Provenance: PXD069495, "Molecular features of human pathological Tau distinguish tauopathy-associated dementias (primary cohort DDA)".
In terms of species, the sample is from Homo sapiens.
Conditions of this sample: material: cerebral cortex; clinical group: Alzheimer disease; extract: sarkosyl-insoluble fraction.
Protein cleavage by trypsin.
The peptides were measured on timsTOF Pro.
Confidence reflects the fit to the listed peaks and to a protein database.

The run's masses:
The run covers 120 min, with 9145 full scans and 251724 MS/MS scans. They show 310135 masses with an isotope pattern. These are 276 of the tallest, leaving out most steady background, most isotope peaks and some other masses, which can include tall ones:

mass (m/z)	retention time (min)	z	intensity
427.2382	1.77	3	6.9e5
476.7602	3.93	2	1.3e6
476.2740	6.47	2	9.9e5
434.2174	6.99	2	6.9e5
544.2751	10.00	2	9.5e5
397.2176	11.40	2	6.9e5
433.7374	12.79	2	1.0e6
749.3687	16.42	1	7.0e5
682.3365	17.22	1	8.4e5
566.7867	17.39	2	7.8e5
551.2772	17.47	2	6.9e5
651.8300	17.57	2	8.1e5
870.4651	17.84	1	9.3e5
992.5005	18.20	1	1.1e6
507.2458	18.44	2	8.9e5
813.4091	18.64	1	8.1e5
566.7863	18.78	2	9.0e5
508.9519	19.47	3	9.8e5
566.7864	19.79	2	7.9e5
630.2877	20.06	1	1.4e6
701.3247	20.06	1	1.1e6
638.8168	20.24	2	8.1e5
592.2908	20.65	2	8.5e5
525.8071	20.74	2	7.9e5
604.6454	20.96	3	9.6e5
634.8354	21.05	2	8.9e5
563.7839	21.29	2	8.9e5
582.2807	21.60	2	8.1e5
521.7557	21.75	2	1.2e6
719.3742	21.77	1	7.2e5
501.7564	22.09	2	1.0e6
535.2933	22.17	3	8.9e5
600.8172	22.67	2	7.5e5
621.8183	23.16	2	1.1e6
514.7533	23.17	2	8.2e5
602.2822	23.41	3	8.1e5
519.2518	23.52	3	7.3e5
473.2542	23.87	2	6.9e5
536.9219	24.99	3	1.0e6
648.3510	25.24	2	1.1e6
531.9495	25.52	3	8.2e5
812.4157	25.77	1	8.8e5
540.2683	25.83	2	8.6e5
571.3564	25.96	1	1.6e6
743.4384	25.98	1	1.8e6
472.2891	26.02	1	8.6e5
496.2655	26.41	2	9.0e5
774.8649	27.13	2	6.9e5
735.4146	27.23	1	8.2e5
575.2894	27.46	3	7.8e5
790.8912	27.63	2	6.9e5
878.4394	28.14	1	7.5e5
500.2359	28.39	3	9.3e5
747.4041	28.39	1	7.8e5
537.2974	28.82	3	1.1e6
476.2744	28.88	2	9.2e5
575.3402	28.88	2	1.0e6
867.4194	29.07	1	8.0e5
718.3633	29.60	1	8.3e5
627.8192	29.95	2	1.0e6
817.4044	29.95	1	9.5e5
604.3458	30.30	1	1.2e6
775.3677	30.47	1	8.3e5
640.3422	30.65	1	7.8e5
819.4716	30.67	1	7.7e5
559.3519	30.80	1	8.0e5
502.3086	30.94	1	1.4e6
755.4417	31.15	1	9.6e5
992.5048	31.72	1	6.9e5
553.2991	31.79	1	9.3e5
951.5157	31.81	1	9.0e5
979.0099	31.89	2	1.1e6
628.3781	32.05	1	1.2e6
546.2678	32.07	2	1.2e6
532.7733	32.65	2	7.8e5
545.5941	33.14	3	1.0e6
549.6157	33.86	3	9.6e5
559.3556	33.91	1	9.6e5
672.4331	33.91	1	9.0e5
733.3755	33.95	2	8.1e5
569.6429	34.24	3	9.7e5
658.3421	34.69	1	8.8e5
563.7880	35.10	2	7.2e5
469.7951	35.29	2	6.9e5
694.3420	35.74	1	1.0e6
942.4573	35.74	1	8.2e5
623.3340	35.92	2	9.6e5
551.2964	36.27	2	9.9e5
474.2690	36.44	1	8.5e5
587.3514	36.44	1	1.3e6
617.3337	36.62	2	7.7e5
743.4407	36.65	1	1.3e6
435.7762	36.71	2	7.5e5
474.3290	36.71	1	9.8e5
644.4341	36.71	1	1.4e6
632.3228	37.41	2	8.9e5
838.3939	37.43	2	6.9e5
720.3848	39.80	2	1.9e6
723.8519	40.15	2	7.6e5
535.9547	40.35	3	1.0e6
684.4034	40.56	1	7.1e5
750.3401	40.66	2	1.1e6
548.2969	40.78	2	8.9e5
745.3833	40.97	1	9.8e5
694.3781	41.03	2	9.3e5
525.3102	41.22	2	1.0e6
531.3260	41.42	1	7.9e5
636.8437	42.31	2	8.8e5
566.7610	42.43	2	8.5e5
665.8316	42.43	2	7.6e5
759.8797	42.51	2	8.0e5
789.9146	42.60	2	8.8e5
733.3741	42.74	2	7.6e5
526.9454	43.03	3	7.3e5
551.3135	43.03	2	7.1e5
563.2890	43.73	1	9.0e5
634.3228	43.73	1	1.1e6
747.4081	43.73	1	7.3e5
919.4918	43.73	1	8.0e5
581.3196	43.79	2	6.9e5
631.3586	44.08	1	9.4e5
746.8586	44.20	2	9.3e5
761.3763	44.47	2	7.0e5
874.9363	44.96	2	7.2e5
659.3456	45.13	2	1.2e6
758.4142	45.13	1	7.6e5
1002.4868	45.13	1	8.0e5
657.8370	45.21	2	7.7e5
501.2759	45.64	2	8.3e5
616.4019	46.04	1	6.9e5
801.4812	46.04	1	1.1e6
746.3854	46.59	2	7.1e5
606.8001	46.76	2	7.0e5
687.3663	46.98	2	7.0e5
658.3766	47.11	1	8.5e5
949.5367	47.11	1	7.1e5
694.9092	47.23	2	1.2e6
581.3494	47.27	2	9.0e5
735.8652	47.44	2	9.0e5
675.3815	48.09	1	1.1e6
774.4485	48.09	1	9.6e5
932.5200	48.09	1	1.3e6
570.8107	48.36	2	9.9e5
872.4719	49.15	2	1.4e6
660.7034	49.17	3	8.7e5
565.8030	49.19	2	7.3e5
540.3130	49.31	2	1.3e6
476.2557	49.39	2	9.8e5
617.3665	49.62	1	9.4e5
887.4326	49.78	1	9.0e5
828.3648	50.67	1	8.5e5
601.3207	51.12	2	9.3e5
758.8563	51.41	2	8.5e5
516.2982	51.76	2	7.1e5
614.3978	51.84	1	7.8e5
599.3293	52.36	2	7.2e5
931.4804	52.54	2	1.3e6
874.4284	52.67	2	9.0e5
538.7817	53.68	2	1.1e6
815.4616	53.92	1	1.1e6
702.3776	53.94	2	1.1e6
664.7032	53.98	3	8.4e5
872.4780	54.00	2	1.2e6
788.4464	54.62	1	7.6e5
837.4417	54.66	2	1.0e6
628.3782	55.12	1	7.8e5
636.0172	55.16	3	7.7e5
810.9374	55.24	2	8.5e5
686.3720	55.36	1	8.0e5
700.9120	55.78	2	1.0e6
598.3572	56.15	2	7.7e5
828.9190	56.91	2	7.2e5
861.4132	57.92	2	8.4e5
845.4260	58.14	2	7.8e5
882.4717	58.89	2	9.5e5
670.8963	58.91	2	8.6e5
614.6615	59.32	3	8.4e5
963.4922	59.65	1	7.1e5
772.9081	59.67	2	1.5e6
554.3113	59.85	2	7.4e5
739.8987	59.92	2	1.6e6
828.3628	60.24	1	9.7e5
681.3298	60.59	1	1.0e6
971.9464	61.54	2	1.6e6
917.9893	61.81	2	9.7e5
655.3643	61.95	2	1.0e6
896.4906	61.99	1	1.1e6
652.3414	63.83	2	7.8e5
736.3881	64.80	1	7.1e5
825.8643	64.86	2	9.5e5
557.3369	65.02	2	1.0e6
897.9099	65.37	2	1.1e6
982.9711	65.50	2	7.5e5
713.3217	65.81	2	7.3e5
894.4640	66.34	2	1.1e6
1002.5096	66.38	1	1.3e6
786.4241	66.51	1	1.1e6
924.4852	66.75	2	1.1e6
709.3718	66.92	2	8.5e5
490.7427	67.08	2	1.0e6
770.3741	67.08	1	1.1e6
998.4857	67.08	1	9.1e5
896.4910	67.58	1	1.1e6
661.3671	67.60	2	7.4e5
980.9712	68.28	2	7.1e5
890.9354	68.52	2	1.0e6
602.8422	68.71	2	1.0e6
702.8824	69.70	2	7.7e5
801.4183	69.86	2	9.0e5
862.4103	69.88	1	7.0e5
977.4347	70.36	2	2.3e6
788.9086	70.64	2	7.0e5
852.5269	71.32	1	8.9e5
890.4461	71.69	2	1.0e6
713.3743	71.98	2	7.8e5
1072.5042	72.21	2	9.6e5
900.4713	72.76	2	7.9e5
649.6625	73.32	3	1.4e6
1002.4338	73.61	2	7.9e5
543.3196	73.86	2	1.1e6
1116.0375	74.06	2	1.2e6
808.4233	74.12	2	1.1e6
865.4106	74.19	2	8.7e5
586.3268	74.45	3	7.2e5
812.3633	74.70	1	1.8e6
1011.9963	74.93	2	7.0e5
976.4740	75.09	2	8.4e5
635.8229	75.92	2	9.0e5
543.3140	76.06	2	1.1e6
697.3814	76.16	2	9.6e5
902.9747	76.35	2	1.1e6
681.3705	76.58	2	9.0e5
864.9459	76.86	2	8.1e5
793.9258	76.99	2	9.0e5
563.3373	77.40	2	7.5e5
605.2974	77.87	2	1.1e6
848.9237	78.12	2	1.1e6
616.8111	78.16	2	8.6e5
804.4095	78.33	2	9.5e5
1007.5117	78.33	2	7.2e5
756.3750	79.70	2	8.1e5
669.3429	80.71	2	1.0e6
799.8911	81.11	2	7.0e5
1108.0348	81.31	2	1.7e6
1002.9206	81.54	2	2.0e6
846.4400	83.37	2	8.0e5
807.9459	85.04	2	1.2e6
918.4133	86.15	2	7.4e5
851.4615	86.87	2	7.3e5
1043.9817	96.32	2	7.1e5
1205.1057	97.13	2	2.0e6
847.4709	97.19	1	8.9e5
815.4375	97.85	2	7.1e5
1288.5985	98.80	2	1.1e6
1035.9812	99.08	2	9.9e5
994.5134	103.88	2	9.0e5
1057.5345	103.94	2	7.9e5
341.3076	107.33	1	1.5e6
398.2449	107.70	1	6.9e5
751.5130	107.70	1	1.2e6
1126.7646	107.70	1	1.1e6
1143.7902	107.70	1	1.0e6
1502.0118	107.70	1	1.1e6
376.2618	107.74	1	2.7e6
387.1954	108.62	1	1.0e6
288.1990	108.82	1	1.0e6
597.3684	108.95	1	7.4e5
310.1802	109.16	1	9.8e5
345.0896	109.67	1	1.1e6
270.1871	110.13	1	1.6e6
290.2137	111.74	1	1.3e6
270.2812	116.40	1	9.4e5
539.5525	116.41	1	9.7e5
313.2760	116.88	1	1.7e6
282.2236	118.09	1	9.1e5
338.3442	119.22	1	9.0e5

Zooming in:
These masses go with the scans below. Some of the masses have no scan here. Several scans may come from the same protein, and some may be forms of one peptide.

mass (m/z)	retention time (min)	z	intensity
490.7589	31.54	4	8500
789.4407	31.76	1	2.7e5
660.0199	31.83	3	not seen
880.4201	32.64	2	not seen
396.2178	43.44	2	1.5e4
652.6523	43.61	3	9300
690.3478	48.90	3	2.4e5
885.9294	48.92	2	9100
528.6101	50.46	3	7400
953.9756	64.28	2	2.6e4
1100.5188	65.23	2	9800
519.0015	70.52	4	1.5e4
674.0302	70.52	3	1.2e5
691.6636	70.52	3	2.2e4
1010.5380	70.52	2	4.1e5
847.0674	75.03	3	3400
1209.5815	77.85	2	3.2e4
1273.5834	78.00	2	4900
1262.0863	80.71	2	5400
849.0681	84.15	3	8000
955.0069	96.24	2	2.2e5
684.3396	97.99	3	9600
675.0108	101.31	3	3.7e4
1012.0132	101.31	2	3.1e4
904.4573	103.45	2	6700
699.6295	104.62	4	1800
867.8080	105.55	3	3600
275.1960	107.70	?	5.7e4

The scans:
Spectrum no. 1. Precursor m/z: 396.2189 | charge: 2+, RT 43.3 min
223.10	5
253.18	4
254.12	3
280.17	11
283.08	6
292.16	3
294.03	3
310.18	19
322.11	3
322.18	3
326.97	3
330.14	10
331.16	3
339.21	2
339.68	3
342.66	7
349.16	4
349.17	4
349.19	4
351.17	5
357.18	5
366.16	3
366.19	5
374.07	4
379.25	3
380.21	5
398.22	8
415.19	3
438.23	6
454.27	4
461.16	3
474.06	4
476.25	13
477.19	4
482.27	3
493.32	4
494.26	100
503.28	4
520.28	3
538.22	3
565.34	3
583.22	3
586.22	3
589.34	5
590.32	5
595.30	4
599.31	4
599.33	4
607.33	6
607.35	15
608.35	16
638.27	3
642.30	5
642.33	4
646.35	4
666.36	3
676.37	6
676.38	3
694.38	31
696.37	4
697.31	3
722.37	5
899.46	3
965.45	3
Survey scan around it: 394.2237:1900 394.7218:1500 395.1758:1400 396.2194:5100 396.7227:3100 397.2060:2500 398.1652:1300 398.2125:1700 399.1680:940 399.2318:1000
Possible peptides:
1. PSLPSYK, 95%
Source protein: Transketolase (TKT, P29401)
Peak identities:
280.17: b3-18
310.18: y2
454.27: a5
476.25: y4-18
482.27: b5
494.26: y4
589.34: y5-18
590.32: y5-17
607.35: y5
676.37: y6-18
694.38: y6

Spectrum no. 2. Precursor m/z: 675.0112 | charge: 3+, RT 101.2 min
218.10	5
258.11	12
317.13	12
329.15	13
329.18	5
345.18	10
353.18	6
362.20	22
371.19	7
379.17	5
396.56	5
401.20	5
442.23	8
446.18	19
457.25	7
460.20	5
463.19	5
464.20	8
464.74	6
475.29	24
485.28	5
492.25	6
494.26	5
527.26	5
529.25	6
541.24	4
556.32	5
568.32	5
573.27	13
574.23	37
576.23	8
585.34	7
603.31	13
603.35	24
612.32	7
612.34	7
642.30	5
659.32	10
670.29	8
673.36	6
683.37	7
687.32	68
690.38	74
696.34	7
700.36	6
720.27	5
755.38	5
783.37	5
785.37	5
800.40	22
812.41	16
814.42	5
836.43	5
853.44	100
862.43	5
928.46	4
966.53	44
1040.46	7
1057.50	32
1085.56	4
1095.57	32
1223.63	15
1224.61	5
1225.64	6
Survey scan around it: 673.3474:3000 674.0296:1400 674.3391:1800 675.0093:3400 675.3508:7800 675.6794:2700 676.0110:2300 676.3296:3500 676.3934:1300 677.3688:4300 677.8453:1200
Possible peptides:
1. NMAEQIIQEIYSQIQSK, 99%
Source protein: Transketolase (TKT, P29401)
Peak identities:
218.10: a2
258.11: int EQ
317.13: b3
329.15: int AEQ
329.18: int SQI
345.18: y3-17
362.20: y3
371.19: int EQI
442.23: int AEQI
446.18: b4
457.25: int SQIQ
475.29: y4
492.25: int IYSQ
574.23: b5
585.34: y5-18
603.31: y10-18^2+
603.35: y5
612.32: y10^2+
659.32: a6
670.29: b6-17
673.36: y6-17
687.32: b6
690.38: y6
783.37: b7-17
800.40: b7
853.44: y7
928.46: b8
966.53: y8
1040.46: b9-17
1057.50: b9
1095.57: y9
1223.63: y10

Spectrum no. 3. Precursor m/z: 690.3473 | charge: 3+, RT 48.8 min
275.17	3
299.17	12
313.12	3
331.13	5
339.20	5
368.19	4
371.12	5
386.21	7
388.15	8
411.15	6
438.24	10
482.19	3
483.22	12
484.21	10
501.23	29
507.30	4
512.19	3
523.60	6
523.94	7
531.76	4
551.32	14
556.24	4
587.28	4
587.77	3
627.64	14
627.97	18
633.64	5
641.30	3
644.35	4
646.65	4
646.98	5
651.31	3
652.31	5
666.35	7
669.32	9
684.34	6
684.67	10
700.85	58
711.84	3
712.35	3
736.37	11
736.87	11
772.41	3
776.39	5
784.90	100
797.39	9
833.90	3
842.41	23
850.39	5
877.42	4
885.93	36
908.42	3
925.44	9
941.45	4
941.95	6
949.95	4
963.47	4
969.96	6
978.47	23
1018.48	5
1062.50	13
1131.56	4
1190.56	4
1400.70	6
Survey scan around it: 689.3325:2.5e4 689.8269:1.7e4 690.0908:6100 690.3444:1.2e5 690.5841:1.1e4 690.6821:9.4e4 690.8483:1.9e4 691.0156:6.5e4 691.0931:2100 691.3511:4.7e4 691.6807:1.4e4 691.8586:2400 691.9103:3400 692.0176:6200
Possible peptides:
1. LGQSDPAPLQHQMDIYQK, 99%
Source protein: Transketolase (TKT, P29401)
Peak identities:
275.17: y2
299.17: b3
313.12: int QSD-18
331.13: int QSD
339.20: int PLQ
368.19: b4-18
386.21: b4
388.15: int GQSD
438.24: y3
483.22: b5-18
484.21: b5-17
501.23: b5
507.30: int PAPLQ
512.19: int HQMD
531.76: y8^2+
551.32: y4
633.64: y16^3+
644.35: int PAPLQH
651.31: b7-18
666.35: y5
669.32: b7
684.34: precursor-18^3+
684.67: precursor-17^3+
700.85: y11^2+
736.37: y12^2+
736.87: y12^2+ isotope
776.39: y13-17^2+
784.90: y13^2+
797.39: y6
833.90: y14-17^2+
842.41: y14^2+
877.42: y15-17^2+
885.93: y15^2+
908.42: y7-17
925.44: y7
941.45: y16-17^2+
941.95: y16-17^2+ isotope
949.95: y16^2+
969.96: y17-17^2+
978.47: y17^2+
1062.50: y8
1190.56: y9
1400.70: y11

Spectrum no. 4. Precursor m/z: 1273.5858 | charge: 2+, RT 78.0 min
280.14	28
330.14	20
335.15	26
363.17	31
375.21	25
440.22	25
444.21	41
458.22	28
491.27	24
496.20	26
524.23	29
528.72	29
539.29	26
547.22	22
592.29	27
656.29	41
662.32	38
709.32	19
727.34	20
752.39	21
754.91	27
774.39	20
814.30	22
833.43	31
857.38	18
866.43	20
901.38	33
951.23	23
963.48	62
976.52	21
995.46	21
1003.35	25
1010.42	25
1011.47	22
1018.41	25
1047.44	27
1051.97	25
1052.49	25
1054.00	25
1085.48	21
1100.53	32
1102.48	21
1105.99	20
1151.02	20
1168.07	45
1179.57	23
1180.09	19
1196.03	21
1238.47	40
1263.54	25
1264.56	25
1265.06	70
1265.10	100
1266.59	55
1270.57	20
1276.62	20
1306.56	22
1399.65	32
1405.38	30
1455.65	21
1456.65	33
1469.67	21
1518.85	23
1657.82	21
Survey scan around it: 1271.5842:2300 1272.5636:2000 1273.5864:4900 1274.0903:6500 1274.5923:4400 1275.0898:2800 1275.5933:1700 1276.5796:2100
Possible peptides:
1. QAFTDVATGSLGQGLGAAC[Propionamide]GMAYTGK, 90%
Source protein: Transketolase (TKT, P29401)
Peak identities:
330.14: b3-17
539.29: y5
662.32: b6
727.34: y7
901.38: y8
1100.53: y23^2+
1265.10: precursor-17^2+
1270.57: y13
1276.62: b13
1455.65: y15
1456.65: y15 isotope

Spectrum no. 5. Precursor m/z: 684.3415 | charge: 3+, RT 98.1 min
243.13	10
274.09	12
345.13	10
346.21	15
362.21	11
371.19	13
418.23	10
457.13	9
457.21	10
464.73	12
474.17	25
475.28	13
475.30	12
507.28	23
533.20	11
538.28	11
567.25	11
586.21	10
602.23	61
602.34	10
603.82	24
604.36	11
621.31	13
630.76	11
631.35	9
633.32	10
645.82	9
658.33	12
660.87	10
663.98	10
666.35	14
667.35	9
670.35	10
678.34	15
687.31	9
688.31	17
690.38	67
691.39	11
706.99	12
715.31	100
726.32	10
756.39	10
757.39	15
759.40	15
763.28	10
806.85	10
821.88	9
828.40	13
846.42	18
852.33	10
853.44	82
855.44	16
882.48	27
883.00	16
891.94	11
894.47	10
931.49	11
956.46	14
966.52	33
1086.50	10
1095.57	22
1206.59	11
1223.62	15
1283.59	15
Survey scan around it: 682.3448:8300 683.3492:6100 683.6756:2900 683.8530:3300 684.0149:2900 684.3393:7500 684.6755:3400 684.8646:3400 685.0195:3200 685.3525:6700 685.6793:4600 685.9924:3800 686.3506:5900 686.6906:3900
Against scan 2, the neutral mass is about 27.99 Da heavier. Shared peaks include scan 2's y3, y4, y6, y7, y8, y9 and y10. Shifted by that mass: scan 2's b3 to 345.13, b4 to 474.17, b5 to 602.23, b6 to 715.31, b7 to 828.40.
Possible peptides:
1. [Formyl]-NMAEQIIQEIYSQIQSK, 85%
Source protein: Transketolase (TKT, P29401)
Peak identities:
243.13: int EI
274.09: b2
345.13: b3
362.21: y3
418.23: y7-18^2+
474.17: b4
475.28: y4
602.23: b5
678.34: precursor-18^3+
690.38: y6
715.31: b6
828.40: b7
853.44: y7
956.46: b8
966.52: y8
1095.57: y9
1206.59: y10-17
1223.62: y10

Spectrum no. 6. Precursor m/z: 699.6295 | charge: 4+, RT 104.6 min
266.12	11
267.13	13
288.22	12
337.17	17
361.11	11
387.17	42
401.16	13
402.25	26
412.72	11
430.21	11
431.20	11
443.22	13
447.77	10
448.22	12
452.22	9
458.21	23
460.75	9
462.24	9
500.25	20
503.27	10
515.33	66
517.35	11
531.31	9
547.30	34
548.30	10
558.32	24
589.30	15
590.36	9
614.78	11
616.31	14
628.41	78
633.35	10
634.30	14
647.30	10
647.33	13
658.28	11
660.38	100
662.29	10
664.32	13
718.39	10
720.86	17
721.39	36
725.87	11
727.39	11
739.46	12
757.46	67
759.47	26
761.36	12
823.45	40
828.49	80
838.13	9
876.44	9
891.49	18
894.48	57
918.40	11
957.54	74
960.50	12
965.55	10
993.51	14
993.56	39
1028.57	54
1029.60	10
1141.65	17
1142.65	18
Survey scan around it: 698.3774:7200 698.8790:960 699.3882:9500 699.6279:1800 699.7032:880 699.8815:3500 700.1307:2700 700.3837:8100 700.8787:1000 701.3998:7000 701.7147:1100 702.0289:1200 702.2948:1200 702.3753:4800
Possible peptides:
1. GHAAPILYAVWAEAGFLAEAELLNLR, 99%
Source protein: Transketolase (TKT, P29401)
Peak identities:
266.12: b3
337.17: b4
402.25: y3
515.33: y4
547.30: b6
628.41: y5
633.35: y23^4+
660.38: b7
725.87: b14^2+
739.46: y6-18
757.46: y6
823.45: b8
828.49: y7
894.48: b9
957.54: y8
993.56: b10
1028.57: y9
1141.65: y10
1142.65: y10 isotope

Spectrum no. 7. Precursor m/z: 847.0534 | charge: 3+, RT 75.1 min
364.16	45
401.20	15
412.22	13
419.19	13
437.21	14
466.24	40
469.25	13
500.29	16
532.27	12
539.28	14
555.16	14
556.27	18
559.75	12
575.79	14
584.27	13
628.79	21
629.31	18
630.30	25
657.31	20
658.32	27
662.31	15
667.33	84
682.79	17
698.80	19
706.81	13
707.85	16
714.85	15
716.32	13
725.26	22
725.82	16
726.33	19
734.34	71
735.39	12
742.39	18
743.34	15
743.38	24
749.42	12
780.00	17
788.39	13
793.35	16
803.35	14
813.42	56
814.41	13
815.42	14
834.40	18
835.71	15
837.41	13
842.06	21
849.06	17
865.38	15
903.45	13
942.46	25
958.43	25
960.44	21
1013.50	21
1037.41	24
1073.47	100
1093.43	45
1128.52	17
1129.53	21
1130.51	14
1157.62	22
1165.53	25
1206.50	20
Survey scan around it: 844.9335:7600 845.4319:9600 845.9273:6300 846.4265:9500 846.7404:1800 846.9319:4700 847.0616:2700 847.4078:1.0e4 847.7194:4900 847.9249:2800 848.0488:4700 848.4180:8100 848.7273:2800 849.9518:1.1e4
Possible peptides:
1. QAFTDVATGSLGQGLGAAC[Trioxidation]GM[Oxidation]AYTGK, 35%
Source protein: Transketolase (TKT, P29401), if the peptide is right
Peak identities:
539.28: y5
662.31: b6
716.32: b7-17
743.34: y7
834.40: b8
960.44: b10-18
1093.43: y11
1206.50: y12

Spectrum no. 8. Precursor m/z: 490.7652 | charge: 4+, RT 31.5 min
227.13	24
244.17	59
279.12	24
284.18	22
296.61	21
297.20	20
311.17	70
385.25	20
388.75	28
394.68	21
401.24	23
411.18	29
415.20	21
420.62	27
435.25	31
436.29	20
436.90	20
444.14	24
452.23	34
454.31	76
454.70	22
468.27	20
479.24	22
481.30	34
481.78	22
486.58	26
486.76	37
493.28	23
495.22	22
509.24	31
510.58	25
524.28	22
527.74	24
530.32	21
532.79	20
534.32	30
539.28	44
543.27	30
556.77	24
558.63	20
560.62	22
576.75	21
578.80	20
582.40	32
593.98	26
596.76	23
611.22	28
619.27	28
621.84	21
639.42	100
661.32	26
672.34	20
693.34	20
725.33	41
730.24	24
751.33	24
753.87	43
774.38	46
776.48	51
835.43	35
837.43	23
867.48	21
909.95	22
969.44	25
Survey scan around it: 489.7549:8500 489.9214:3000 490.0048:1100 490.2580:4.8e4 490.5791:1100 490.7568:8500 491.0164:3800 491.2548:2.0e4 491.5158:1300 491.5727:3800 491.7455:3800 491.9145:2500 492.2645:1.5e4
Possible peptides:
1. GITGVEDKES[Dehydrated]WHGKPLPK, 10%
2. GITGVED[Dehydrated]KESWHGKPLPK, 10%
3. GITGVEDKE[Dehydrated]SWHGKPLPK, 5%
4. GITGVE[Dehydrated]DKESWHGKPLPK, 5%
Source protein: Transketolase (TKT, P29401), if the peptide is right
Peak identities for the first candidate:
244.17: y2
311.17: b4-18
436.29: y4-18
454.31: y4
481.78: y8^2+
539.28: b6-18
582.40: y5
639.42: y6
661.32: b12^2+
753.87: b14^2+
776.48: y7

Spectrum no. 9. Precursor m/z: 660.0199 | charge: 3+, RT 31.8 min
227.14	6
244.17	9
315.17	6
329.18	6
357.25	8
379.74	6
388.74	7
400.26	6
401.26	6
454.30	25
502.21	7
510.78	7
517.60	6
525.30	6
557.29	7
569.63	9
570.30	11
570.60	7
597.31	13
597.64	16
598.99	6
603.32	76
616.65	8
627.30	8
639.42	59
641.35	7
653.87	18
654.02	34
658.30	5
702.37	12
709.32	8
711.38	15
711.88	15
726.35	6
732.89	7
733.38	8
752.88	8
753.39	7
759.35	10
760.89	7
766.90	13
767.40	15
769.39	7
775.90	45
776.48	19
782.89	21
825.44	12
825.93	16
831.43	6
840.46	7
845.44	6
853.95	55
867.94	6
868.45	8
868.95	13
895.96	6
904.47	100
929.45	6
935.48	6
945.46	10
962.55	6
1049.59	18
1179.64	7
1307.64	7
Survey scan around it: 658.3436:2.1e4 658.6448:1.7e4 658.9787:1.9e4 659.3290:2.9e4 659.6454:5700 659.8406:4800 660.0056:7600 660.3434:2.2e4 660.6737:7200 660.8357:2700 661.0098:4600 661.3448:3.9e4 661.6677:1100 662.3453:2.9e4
Possible peptides:
1. GITGVEDKESWHGKPLPK, 99%
Source protein: Transketolase (TKT, P29401)
Peak identities:
227.14: y2-17
244.17: y2
329.18: b4
357.25: y3
388.74: y7^2+
454.30: y4
502.21: int EDKE
525.30: y9^2+
557.29: b6
569.63: y15^3+
603.32: y16^3+
639.42: y6
653.87: y11^2+
654.02: precursor-18^3+
702.37: y12-18^2+
711.38: y12^2+
711.88: y12^2+ isotope
766.90: y13-18^2+
767.40: y13-17^2+
775.90: y13^2+
776.48: y7
825.44: y14^2+
845.44: y15-17^2+
853.95: y15^2+
867.94: b16^2+
868.45: b16^2+ isotope
868.95: b16^2+ 2nd isotope
895.96: y16-17^2+
904.47: y16^2+
929.45: b9
962.55: y8
1049.59: y9

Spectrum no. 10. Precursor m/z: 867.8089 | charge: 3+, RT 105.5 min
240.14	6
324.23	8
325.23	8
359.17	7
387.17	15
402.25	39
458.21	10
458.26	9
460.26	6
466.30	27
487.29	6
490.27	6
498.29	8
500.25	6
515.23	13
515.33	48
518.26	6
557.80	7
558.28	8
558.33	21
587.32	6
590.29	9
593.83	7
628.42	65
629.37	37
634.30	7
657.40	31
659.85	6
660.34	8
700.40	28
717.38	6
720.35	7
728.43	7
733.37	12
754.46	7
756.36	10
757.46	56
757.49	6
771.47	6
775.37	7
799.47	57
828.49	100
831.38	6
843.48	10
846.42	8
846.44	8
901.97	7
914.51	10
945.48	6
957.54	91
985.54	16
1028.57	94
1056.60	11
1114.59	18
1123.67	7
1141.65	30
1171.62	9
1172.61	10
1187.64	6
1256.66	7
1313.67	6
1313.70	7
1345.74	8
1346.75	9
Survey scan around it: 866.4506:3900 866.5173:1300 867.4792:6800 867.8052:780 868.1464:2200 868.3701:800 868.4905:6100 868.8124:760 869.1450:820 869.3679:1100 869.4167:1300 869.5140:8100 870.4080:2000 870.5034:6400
Relative to scan 6, the neutral mass is about 194.08 Da lighter. The peaks in common include scan 6's y3, y4, y5, y6, y7, y8, y9 and y10. Moved by the same mass: that scan's b7 to 466.30 (b5 here), b8 to 629.37 (b6 here), b9 to 700.40 (b7 here), b10 to 799.47 (b8 here).
Possible peptides:
1. AAPILYAVWAEAGFLAEAELLNLR, 99%
Source protein: Transketolase (TKT, P29401)
Peak identities:
240.14: b3
324.23: int PIL
387.17: int WAE
402.25: y3
458.21: int WAEA
466.30: b5
487.29: int PILY
498.29: y4-17
515.33: y4
558.33: int PILYA
628.42: y5
629.37: b6
657.40: int PILYAV
700.40: b7
757.46: y6
799.47: b8
828.49: y7
901.97: y16^2+
957.54: y8
985.54: b9
1028.57: y9
1056.60: b10
1123.67: y10-18
1141.65: y10
1256.66: b12
1313.70: b13
1345.74: y12
1346.75: y12 isotope

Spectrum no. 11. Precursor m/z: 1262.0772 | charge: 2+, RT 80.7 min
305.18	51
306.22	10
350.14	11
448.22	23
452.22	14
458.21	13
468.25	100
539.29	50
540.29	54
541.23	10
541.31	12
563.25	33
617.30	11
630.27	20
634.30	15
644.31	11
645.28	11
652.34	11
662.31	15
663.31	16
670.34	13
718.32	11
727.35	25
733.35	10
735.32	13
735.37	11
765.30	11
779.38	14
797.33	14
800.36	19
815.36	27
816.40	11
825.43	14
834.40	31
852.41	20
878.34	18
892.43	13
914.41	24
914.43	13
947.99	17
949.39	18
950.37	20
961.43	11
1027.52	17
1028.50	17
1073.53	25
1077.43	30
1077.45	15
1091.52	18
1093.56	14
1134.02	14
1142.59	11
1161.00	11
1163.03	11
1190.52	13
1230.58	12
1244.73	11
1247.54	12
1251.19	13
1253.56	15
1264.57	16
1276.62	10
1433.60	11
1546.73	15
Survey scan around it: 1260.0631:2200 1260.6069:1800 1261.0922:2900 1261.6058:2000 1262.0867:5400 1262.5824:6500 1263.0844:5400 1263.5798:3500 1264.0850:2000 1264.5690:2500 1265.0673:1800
Relative to scan 4, this peptide measures about 23.02 Da lighter. The peaks in common include that scan's b6, b13, y5 and y7. Shifted by that mass: scan 4's y13 to 1247.54.
Possible peptides:
1. QAFTDVATGSLGQGLGAAC[Trioxidation]GMAYTGK, 90%
Source protein: Transketolase (TKT, P29401)
Peak identities:
305.18: y3
448.22: b4
468.25: y4
539.29: y5
563.25: b5
644.31: b6-18
645.28: b6-17
662.31: b6
727.35: y7
733.35: b7
816.40: b8-18
834.40: b8
878.34: y8
949.39: y9
961.43: b10-17
1073.53: b11-18
1077.43: y11
1091.52: b11
1190.52: y12
1247.54: y13
1253.56: precursor-17^2+
1276.62: b13

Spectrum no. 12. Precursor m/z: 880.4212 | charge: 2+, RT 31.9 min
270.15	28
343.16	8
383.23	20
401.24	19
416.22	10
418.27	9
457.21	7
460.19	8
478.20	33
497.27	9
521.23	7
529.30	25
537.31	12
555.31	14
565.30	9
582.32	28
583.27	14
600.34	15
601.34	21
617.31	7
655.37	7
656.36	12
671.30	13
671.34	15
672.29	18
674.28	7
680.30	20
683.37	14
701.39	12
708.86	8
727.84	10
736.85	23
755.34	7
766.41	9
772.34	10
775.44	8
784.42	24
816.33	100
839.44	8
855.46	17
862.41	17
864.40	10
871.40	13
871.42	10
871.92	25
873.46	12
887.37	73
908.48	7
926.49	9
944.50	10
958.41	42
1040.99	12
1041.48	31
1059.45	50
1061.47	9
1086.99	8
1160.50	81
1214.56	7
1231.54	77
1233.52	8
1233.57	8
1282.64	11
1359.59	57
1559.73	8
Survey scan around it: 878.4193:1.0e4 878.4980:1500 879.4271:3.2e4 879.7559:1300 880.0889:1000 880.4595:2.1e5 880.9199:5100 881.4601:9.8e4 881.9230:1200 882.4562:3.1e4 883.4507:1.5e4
Possible peptides:
1. ISSIQATTAAGSGHPTSC[Propionamide], 99%
Source protein: Transketolase (TKT, P29401)
Peak identities:
270.15: b3-18
383.23: b4-18
401.24: b4
416.22: int SSIQ
460.19: y4-18
478.20: y4
521.23: y11-18^2+
529.30: b5
582.32: b6-18
600.34: b6
671.30: y14-18^2+
672.29: y6
680.30: y14^2+
683.37: b7-18
701.39: b7
727.84: y15-18^2+
736.85: y15^2+
784.42: b8-18
816.33: y8
855.46: b9-18
871.40: precursor-18^2+
873.46: b9
887.37: y9
926.49: b10-18
944.50: b10
958.41: y10
1059.45: y11
1160.50: y12
1231.54: y13
1282.64: b14
1359.59: y14
1559.73: y16

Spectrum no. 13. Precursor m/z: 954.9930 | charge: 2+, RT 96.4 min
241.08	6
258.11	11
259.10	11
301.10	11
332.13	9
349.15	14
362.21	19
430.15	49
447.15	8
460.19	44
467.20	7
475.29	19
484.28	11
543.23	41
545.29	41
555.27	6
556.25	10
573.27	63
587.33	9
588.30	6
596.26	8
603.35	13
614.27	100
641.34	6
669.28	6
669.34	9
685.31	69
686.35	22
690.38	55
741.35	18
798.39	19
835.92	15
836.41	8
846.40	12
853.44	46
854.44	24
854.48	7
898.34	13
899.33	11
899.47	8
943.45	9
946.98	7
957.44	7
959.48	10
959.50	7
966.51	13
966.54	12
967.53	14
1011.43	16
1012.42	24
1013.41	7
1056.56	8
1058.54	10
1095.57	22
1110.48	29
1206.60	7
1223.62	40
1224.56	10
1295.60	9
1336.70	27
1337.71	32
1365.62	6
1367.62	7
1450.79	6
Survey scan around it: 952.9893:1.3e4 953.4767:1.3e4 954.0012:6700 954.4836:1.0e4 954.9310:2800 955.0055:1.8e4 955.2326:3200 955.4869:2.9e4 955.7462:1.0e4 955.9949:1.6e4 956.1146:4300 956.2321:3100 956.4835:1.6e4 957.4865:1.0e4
Relative to scan 2, the neutral mass is about 114.04 Da lighter. The peaks in common include scan 2's y3, y4, y5, y6, y7, y8, y9 and y10. Moved by the same mass: that scan's b4 to 332.13 (b3 here), b5 to 460.19 (b4 here), b6 to 573.27 (b5 here), b7 to 686.35 (b6 here), b9 to 943.45 (b8 here).
Possible peptides:
1. MAEQIIQEIYSQIQSK, 99%
Source protein: Transketolase (TKT, P29401)
Peak identities:
332.13: b3
362.21: y3
460.19: b4
475.29: y4
484.28: int EQII
556.25: b5-17
573.27: b5
603.35: y5
669.34: b6-17
686.35: b6
690.38: y6
836.41: y7-17
853.44: y7
943.45: b8
966.54: y8
1056.56: b9
1095.57: y9
1206.60: y10-17
1223.62: y10
1336.70: y11
1337.71: y11 isotope

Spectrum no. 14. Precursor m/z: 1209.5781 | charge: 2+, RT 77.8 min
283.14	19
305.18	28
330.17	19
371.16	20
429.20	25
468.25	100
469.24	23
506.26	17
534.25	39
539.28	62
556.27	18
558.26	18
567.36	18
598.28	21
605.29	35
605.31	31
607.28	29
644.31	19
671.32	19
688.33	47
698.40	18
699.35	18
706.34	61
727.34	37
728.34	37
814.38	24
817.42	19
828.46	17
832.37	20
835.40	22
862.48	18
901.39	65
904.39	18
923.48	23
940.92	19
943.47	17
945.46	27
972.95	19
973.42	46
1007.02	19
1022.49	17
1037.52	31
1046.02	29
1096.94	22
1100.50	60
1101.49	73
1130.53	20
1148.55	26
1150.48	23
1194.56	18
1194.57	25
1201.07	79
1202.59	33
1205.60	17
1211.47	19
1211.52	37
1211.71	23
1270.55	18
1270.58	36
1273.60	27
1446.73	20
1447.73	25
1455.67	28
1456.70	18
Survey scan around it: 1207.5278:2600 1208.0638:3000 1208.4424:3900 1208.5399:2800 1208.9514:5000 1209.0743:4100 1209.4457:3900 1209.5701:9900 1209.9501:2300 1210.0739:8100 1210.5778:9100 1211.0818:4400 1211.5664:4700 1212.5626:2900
Compared with scan 4, this peptide measures about 128.02 Da lighter. Recurring here: scan 4's y5, y7, y8, y13 and y15.
Possible peptides:
1. AFTDVATGSLGQGLGAAC[Propionamide]GMAYTGK, 99%
Source protein: Transketolase (TKT, P29401)
Peak identities:
305.18: y3
468.25: y4
506.26: a5
534.25: b5
539.28: y5
598.28: y12-18^2+
605.29: b6
607.28: y12^2+
688.33: b7-18
706.34: b7
727.34: y7
728.34: y15^2+
832.37: b9-18
901.39: y8
945.46: b10-18
1100.50: y11
1130.53: b12-18
1148.55: b12
1201.07: precursor-17^2+
1205.60: b13
1270.58: y13
1446.73: b16
1447.73: b16 isotope
1455.67: y15

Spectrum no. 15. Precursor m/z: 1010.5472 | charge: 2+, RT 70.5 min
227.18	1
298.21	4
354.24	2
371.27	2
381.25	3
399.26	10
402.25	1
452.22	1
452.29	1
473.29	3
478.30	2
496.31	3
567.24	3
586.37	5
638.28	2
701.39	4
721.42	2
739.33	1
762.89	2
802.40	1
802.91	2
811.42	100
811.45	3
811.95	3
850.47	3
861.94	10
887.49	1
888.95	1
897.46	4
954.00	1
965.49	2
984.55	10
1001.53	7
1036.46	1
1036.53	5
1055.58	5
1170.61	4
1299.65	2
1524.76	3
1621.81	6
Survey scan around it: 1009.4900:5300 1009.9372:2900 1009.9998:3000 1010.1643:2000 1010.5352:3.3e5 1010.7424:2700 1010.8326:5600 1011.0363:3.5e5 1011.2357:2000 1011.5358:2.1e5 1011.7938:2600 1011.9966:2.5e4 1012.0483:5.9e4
Possible peptides:
1. ILATPPQEDAPSVDIANIR, 99%
Source protein: Transketolase (TKT, P29401)
Peak identities:
227.18: b2
298.21: b3
371.27: a4
381.25: b4-18
399.26: b4
402.25: y3
452.22: int PPQE
473.29: y4
478.30: b5-18
496.31: b5
567.24: int PPQED
586.37: y5
638.28: int PPQEDA
701.39: y6
721.42: b7
762.89: y14^2+
802.40: y15-18^2+
802.91: y15-17^2+
811.42: y15^2+
850.47: b8
861.94: y16^2+
887.49: y8
897.46: y17^2+
954.00: y18^2+
965.49: b9
984.55: y9
1001.53: precursor-18^2+
1036.53: b10
1055.58: y10
1170.61: y11
1299.65: y12
1524.76: y14
1621.81: y15

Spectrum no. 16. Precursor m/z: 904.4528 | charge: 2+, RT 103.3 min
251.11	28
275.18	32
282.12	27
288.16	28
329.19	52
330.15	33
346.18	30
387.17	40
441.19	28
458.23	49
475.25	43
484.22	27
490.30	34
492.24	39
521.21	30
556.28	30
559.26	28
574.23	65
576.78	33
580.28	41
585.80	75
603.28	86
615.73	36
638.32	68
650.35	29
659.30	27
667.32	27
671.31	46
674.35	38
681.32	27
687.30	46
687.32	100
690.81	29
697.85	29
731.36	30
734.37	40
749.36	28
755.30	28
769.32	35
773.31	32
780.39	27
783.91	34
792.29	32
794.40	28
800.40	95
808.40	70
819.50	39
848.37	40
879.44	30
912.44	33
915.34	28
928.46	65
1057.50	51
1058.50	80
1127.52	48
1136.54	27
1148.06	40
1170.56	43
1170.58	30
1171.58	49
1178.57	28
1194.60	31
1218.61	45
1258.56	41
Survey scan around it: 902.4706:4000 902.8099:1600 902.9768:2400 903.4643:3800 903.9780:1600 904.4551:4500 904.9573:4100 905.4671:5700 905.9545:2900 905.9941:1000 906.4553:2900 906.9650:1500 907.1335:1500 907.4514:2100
Against scan 2, this peptide measures about 215.12 Da lighter. Recurring here: scan 2's b5, b6, b7, b8 and b9. Moved by the same mass: scan 2's y6 to 475.25 (y4 here), y7 to 638.32 (y5 here).
Possible peptides:
1. NMAEQIIQEIYSQIQ, 99%
Source protein: Transketolase (TKT, P29401)
Peak identities:
458.23: y4-17
475.25: y4
492.24: int IYSQ
574.23: b5
638.32: y5
687.32: b6
734.37: y6-17
800.40: b7
928.46: b8
1057.50: b9
1170.58: b10

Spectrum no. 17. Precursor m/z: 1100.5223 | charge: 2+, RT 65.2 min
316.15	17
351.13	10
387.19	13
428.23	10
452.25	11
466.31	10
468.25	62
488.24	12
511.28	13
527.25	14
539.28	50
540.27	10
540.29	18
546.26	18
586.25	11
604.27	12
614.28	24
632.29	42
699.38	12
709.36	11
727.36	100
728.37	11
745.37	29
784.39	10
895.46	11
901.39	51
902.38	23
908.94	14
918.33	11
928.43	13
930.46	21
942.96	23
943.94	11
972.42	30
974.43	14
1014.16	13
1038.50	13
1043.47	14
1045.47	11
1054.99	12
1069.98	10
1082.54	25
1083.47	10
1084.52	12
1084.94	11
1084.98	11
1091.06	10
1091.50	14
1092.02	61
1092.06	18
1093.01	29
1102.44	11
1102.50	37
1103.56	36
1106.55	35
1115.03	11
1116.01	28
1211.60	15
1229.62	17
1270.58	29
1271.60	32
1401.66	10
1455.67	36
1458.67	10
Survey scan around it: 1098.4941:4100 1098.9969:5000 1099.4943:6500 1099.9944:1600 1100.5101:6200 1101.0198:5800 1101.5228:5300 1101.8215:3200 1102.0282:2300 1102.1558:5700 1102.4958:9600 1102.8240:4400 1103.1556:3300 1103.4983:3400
Compared with scan 14, this peptide measures about 218.11 Da lighter. Recurring here: scan 14's y4, y5, y7, y8, y13 and y15. Moved by the same mass: scan 14's b6 to 387.19 (b4 here).
Possible peptides:
1. TDVATGSLGQGLGAAC[Propionamide]GMAYTGK, 99%
Source protein: Transketolase (TKT, P29401)
Peak identities:
316.15: b3
387.19: b4
468.25: y4
488.24: b5
527.25: b6-18
539.28: y5
614.28: b7-18
632.29: b7
727.36: y7
745.37: b8
784.39: b9-18
901.39: y8
930.46: b10
942.96: y20^2+
972.42: y9
1043.47: y10
1082.54: b12-18
1083.47: y11-17
1091.50: precursor-18^2+
1092.02: precursor-17^2+
1211.60: b14-17
1270.58: y13
1455.67: y15

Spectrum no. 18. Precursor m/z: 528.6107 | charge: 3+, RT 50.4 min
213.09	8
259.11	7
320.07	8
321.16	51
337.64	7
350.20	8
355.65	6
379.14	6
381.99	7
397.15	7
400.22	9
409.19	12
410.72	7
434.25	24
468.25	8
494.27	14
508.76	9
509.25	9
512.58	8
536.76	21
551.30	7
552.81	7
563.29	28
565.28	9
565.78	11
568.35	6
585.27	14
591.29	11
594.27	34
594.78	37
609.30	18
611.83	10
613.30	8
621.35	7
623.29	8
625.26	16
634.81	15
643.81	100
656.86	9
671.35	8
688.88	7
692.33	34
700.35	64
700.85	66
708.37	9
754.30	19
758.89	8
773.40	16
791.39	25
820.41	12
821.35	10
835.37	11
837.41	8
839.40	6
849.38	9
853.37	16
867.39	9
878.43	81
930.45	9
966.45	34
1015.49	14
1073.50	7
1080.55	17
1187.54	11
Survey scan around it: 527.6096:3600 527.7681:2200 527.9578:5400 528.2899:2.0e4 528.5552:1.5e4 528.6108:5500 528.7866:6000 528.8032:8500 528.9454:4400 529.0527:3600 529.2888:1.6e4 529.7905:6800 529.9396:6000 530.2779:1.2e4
Possible peptides:
1. AIIVDGHSVEELC[Propionamide]K, 99%
Source protein: Transketolase (TKT, P29401)
Peak identities:
321.16: y2
397.15: int DGHS
409.19: int VDGH
434.25: y3
536.76: y9^2+
563.29: y4
585.27: y10-18^2+
594.27: y10^2+
594.78: y10^2+ isotope
634.81: y11-18^2+
643.81: y11^2+
692.33: y5
700.35: y12^2+
700.85: y12^2+ isotope
773.40: y6-18
791.39: y6
878.43: y7
1015.49: y8
1187.54: y10

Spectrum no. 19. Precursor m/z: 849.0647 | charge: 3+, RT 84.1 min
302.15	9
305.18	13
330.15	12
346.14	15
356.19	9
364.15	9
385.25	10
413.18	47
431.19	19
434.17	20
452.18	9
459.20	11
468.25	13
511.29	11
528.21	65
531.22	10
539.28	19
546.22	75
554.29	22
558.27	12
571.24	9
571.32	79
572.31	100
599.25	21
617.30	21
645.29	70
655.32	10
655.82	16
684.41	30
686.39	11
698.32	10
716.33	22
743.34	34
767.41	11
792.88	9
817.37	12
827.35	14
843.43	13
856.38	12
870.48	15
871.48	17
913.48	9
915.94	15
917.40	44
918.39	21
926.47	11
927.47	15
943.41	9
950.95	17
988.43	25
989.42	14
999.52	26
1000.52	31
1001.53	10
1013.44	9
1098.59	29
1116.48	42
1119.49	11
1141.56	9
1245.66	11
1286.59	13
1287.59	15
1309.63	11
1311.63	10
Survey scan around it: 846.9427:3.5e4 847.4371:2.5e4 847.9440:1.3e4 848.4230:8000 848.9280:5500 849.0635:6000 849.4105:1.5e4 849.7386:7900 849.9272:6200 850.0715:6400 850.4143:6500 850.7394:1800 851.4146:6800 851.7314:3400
Relative to scan 11, this peptide measures about 22.03 Da heavier. Shared peaks include that scan's y3, y4 and y5.
Possible peptides:
1. [Gln->pyro-Glu]-QAFTDVATGSLGQGLGAAC[Propionamide]GM[Oxidation]AYTGK, 99%
Source protein: Transketolase (TKT, P29401)
Peak identities:
302.15: a3
305.18: y3
330.15: b3
346.14: int FTD-18
356.19: int LGQG
364.15: int FTD
413.18: b4-18
431.19: b4
459.20: y8^2+
468.25: y4
528.21: b5-18
539.28: y5
546.22: b5
617.30: a6
645.29: b6
698.32: b7-18
716.33: b7
743.34: y7
792.88: y16^2+
817.37: b8
856.38: b9-18
917.40: y8
943.41: b10-18
950.95: y20^2+
988.43: y9
1116.48: y11
1286.59: y13
1287.59: y13 isotope
Probably mixed in: NSSYFVEWIPNNVK (2+, m/z 848.92): b4 452.18, y5 571.32, b5 599.25, y6 684.41, y8 999.52, b8 1013.44, y9 1098.59, y10 1245.66

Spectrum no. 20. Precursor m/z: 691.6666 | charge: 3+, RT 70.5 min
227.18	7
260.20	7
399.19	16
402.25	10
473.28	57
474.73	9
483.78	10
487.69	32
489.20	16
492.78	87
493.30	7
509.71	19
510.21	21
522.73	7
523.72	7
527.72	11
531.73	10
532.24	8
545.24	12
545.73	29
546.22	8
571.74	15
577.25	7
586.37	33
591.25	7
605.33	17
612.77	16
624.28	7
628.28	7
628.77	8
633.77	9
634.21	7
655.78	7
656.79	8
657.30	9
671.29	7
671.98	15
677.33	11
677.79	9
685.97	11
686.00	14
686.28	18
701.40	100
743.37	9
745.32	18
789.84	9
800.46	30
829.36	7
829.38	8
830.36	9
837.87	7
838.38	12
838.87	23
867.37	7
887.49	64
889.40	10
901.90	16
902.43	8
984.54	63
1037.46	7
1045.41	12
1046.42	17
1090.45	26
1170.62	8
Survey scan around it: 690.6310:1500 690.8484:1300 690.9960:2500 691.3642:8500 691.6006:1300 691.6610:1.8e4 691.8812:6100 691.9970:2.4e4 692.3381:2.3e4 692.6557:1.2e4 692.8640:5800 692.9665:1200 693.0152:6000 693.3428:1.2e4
Against scan 15, this peptide measures about 52.90 Da heavier. The peaks in common include scan 15's b2, y3, y4, y5, y6, y8, y9 and y11. Shifted by that mass, divided by the ion's charge: scan 15's y15^2+ to 837.87.
Possible peptides:
1. ILATPPQEDAPSVDIANIR plus an iron(III) ion in place of three protons (+52.911 Da), site not determined, 90%
Source protein: Transketolase (TKT, P29401)
Peak identities:
227.18: b2
399.19: int PSVD
402.25: y3
473.28: y4
483.78: y9-18^2+
492.78: y9^2+
586.37: y5
686.00: precursor-17^3+
701.40: y6
800.46: y7
829.36: y15-17^2+
837.87: y15^2+
838.38: y15^2+ isotope
838.87: y15^2+ 2nd isotope
887.49: y8
984.54: y9
1170.62: y11

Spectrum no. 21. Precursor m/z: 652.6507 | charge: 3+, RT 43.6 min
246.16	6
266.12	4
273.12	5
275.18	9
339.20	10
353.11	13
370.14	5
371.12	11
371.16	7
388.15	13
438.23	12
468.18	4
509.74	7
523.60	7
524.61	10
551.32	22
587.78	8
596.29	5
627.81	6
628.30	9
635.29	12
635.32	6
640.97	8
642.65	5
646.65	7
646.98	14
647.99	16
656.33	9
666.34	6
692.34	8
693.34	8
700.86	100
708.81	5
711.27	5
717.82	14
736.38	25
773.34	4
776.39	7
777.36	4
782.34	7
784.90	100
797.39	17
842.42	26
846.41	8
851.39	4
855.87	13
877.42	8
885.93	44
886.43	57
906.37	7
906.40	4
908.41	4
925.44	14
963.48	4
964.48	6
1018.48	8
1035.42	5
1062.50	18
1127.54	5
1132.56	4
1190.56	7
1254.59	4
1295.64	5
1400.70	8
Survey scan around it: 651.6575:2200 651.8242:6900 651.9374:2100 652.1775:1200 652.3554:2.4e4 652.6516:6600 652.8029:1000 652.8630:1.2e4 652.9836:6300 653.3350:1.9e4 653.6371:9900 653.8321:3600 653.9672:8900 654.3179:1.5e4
Relative to scan 3, this peptide measures about 113.09 Da lighter. Recurring here: that scan's y8, y9, y11, y11^2+, y12^2+, y13^2+, y14^2+ and y15^2+. Moved by the same mass: scan 3's b4 to 273.12 (b3 here), b5 to 388.15 (b4 here).
Possible peptides:
1. GQSDPAPLQHQMDIYQK, 99%
Source protein: Transketolase (TKT, P29401)
Peak identities:
273.12: b3
275.18: y2
339.20: int PLQ
370.14: b4-18
371.12: b4-17
371.16: int SDPA
388.15: b4
438.23: y3
468.18: b5-17
551.32: y4
646.65: precursor-18^3+
646.98: precursor-17^3+
666.34: y5
692.34: y11-17^2+
700.86: y11^2+
736.38: y12^2+
776.39: y13-17^2+
784.90: y13^2+
797.39: y6
842.42: y14^2+
877.42: b9-17
885.93: y15^2+
886.43: y15^2+ isotope
908.41: y7-17
925.44: y7
1062.50: y8
1190.56: y9
1400.70: y11

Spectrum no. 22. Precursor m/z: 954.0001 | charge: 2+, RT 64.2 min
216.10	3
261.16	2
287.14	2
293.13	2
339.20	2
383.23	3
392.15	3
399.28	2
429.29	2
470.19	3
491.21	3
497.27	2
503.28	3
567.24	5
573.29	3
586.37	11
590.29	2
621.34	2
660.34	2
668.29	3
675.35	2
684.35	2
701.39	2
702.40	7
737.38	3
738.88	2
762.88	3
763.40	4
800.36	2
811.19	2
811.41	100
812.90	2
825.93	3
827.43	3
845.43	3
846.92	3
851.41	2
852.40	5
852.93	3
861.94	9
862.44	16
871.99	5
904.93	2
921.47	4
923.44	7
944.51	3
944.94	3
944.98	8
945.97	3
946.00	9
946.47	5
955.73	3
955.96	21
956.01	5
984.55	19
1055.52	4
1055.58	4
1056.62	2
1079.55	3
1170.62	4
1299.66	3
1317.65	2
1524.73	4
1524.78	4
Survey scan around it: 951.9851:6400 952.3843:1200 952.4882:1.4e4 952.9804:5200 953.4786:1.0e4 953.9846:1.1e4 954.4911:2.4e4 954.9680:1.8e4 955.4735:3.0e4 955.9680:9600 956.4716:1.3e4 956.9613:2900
Against scan 15, this peptide measures about 113.09 Da lighter. Shared peaks include that scan's y9, y10, y11, y12, y14, y14^2+, y15^2+ and y16^2+. Moved by the same mass: scan 15's b5 to 383.23 (b4 here), b8 to 737.38 (b7 here), b9 to 852.40 (b8 here), b10 to 923.44 (b9 here).
Possible peptides:
1. LATPPQEDAPSVDIANIR, 99%
Source protein: Transketolase (TKT, P29401)
Peak identities:
383.23: b4
470.19: int PQED
567.24: int PPQED
586.37: y5
701.39: y6
737.38: b7
762.88: y14^2+
811.41: y15^2+
852.40: b8
852.93: y16-18^2+
861.94: y16^2+
862.44: y16^2+ isotope
923.44: b9
944.98: precursor-18^2+
984.55: y9
1055.58: y10
1170.62: y11
1299.66: y12
1524.78: y14

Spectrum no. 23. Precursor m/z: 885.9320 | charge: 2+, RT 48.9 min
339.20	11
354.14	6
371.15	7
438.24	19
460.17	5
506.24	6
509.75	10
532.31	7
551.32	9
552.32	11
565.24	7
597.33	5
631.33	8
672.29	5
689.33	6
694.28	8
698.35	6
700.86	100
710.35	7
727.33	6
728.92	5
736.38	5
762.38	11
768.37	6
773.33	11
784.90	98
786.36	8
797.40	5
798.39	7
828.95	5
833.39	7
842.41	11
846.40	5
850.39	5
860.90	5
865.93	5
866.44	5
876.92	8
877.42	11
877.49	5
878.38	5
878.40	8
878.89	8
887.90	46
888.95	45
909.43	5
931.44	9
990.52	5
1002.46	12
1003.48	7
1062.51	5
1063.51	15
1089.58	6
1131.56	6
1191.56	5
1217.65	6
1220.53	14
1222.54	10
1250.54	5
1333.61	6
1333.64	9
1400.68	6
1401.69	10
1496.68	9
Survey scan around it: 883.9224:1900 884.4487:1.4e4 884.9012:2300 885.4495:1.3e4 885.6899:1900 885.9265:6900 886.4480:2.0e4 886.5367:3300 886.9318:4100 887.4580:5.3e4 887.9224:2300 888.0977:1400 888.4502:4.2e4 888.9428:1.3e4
Relative to scan 21, the neutral mass is about 185.08 Da lighter. Recurring here: scan 21's y4, y6, y8, y11, y11^2+, y12^2+, y13^2+ and y14^2+.
Possible peptides:
1. SDPAPLQHQMDIYQK, 99%
Source protein: Transketolase (TKT, P29401)
Peak identities:
339.20: int PLQ
371.15: b4
438.24: y3
551.32: y4
700.86: y11^2+
736.38: y12^2+
784.90: y13^2+
797.40: y6
833.39: y14-18^2+
842.41: y14^2+
846.40: b8
876.92: precursor-18^2+
877.42: precursor-17^2+
1062.51: y8
1220.53: b11
1333.61: b12
1400.68: y11
1496.68: b13

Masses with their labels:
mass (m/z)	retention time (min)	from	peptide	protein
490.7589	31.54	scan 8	GITGVEDKES[Dehydrated]WHGKPLPK (only a guess)	TKT, if the peptide is right
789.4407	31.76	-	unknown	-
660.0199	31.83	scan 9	GITGVEDKESWHGKPLPK	TKT
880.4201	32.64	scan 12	ISSIQATTAAGSGHPTSC[Propionamide]	TKT
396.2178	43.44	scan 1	PSLPSYK	TKT
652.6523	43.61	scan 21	GQSDPAPLQHQMDIYQK	TKT
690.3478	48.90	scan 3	LGQSDPAPLQHQMDIYQK	TKT
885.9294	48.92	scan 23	SDPAPLQHQMDIYQK	TKT
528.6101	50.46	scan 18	AIIVDGHSVEELC[Propionamide]K	TKT
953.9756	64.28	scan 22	LATPPQEDAPSVDIANIR	TKT
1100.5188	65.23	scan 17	TDVATGSLGQGLGAAC[Propionamide]GMAYTGK	TKT
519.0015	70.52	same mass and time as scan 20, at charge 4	ILATPPQEDAPSVDIANIR with an iron(III) ion in place of three protons (+52.911 Da); the site is not settled	TKT
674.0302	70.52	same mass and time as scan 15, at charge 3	ILATPPQEDAPSVDIANIR	TKT
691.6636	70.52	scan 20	ILATPPQEDAPSVDIANIR + an iron(III) ion in place of three protons (+52.911 Da) (site open)	TKT
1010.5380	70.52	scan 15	ILATPPQEDAPSVDIANIR	TKT
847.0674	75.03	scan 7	QAFTDVATGSLGQGLGAAC[Trioxidation]GM[Oxidation]AYTGK (only a guess)	TKT, if the peptide is right
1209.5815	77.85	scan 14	AFTDVATGSLGQGLGAAC[Propionamide]GMAYTGK	TKT
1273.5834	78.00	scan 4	QAFTDVATGSLGQGLGAAC[Propionamide]GMAYTGK	TKT
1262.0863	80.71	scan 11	QAFTDVATGSLGQGLGAAC[Trioxidation]GMAYTGK	TKT
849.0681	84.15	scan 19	[Gln->pyro-Glu]-QAFTDVATGSLGQGLGAAC[Propionamide]GM[Oxidation]AYTGK	TKT
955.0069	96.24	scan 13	MAEQIIQEIYSQIQSK	TKT
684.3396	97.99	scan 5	[Formyl]-NMAEQIIQEIYSQIQSK	TKT
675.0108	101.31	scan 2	NMAEQIIQEIYSQIQSK	TKT
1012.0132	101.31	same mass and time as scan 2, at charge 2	NMAEQIIQEIYSQIQSK	TKT
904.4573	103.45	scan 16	NMAEQIIQEIYSQIQ	TKT
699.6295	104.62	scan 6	GHAAPILYAVWAEAGFLAEAELLNLR	TKT
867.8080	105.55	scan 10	AAPILYAVWAEAGFLAEAELLNLR	TKT
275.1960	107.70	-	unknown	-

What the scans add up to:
- Scans 1, 2, 3, 4, 5, 6, 9, 10, 11, 12, 13, 14, 15, 16, 17, 18, 19, 20, 21, 22 and 23: 17 peptides of Transketolase (TKT, P29401). These scans cover residues 24-41, 76-101, 115-140, 187-204, 213-226, 247-281, 284-302 and 304-310 of its 623 residues. Scans 7 and 8 may belong here too.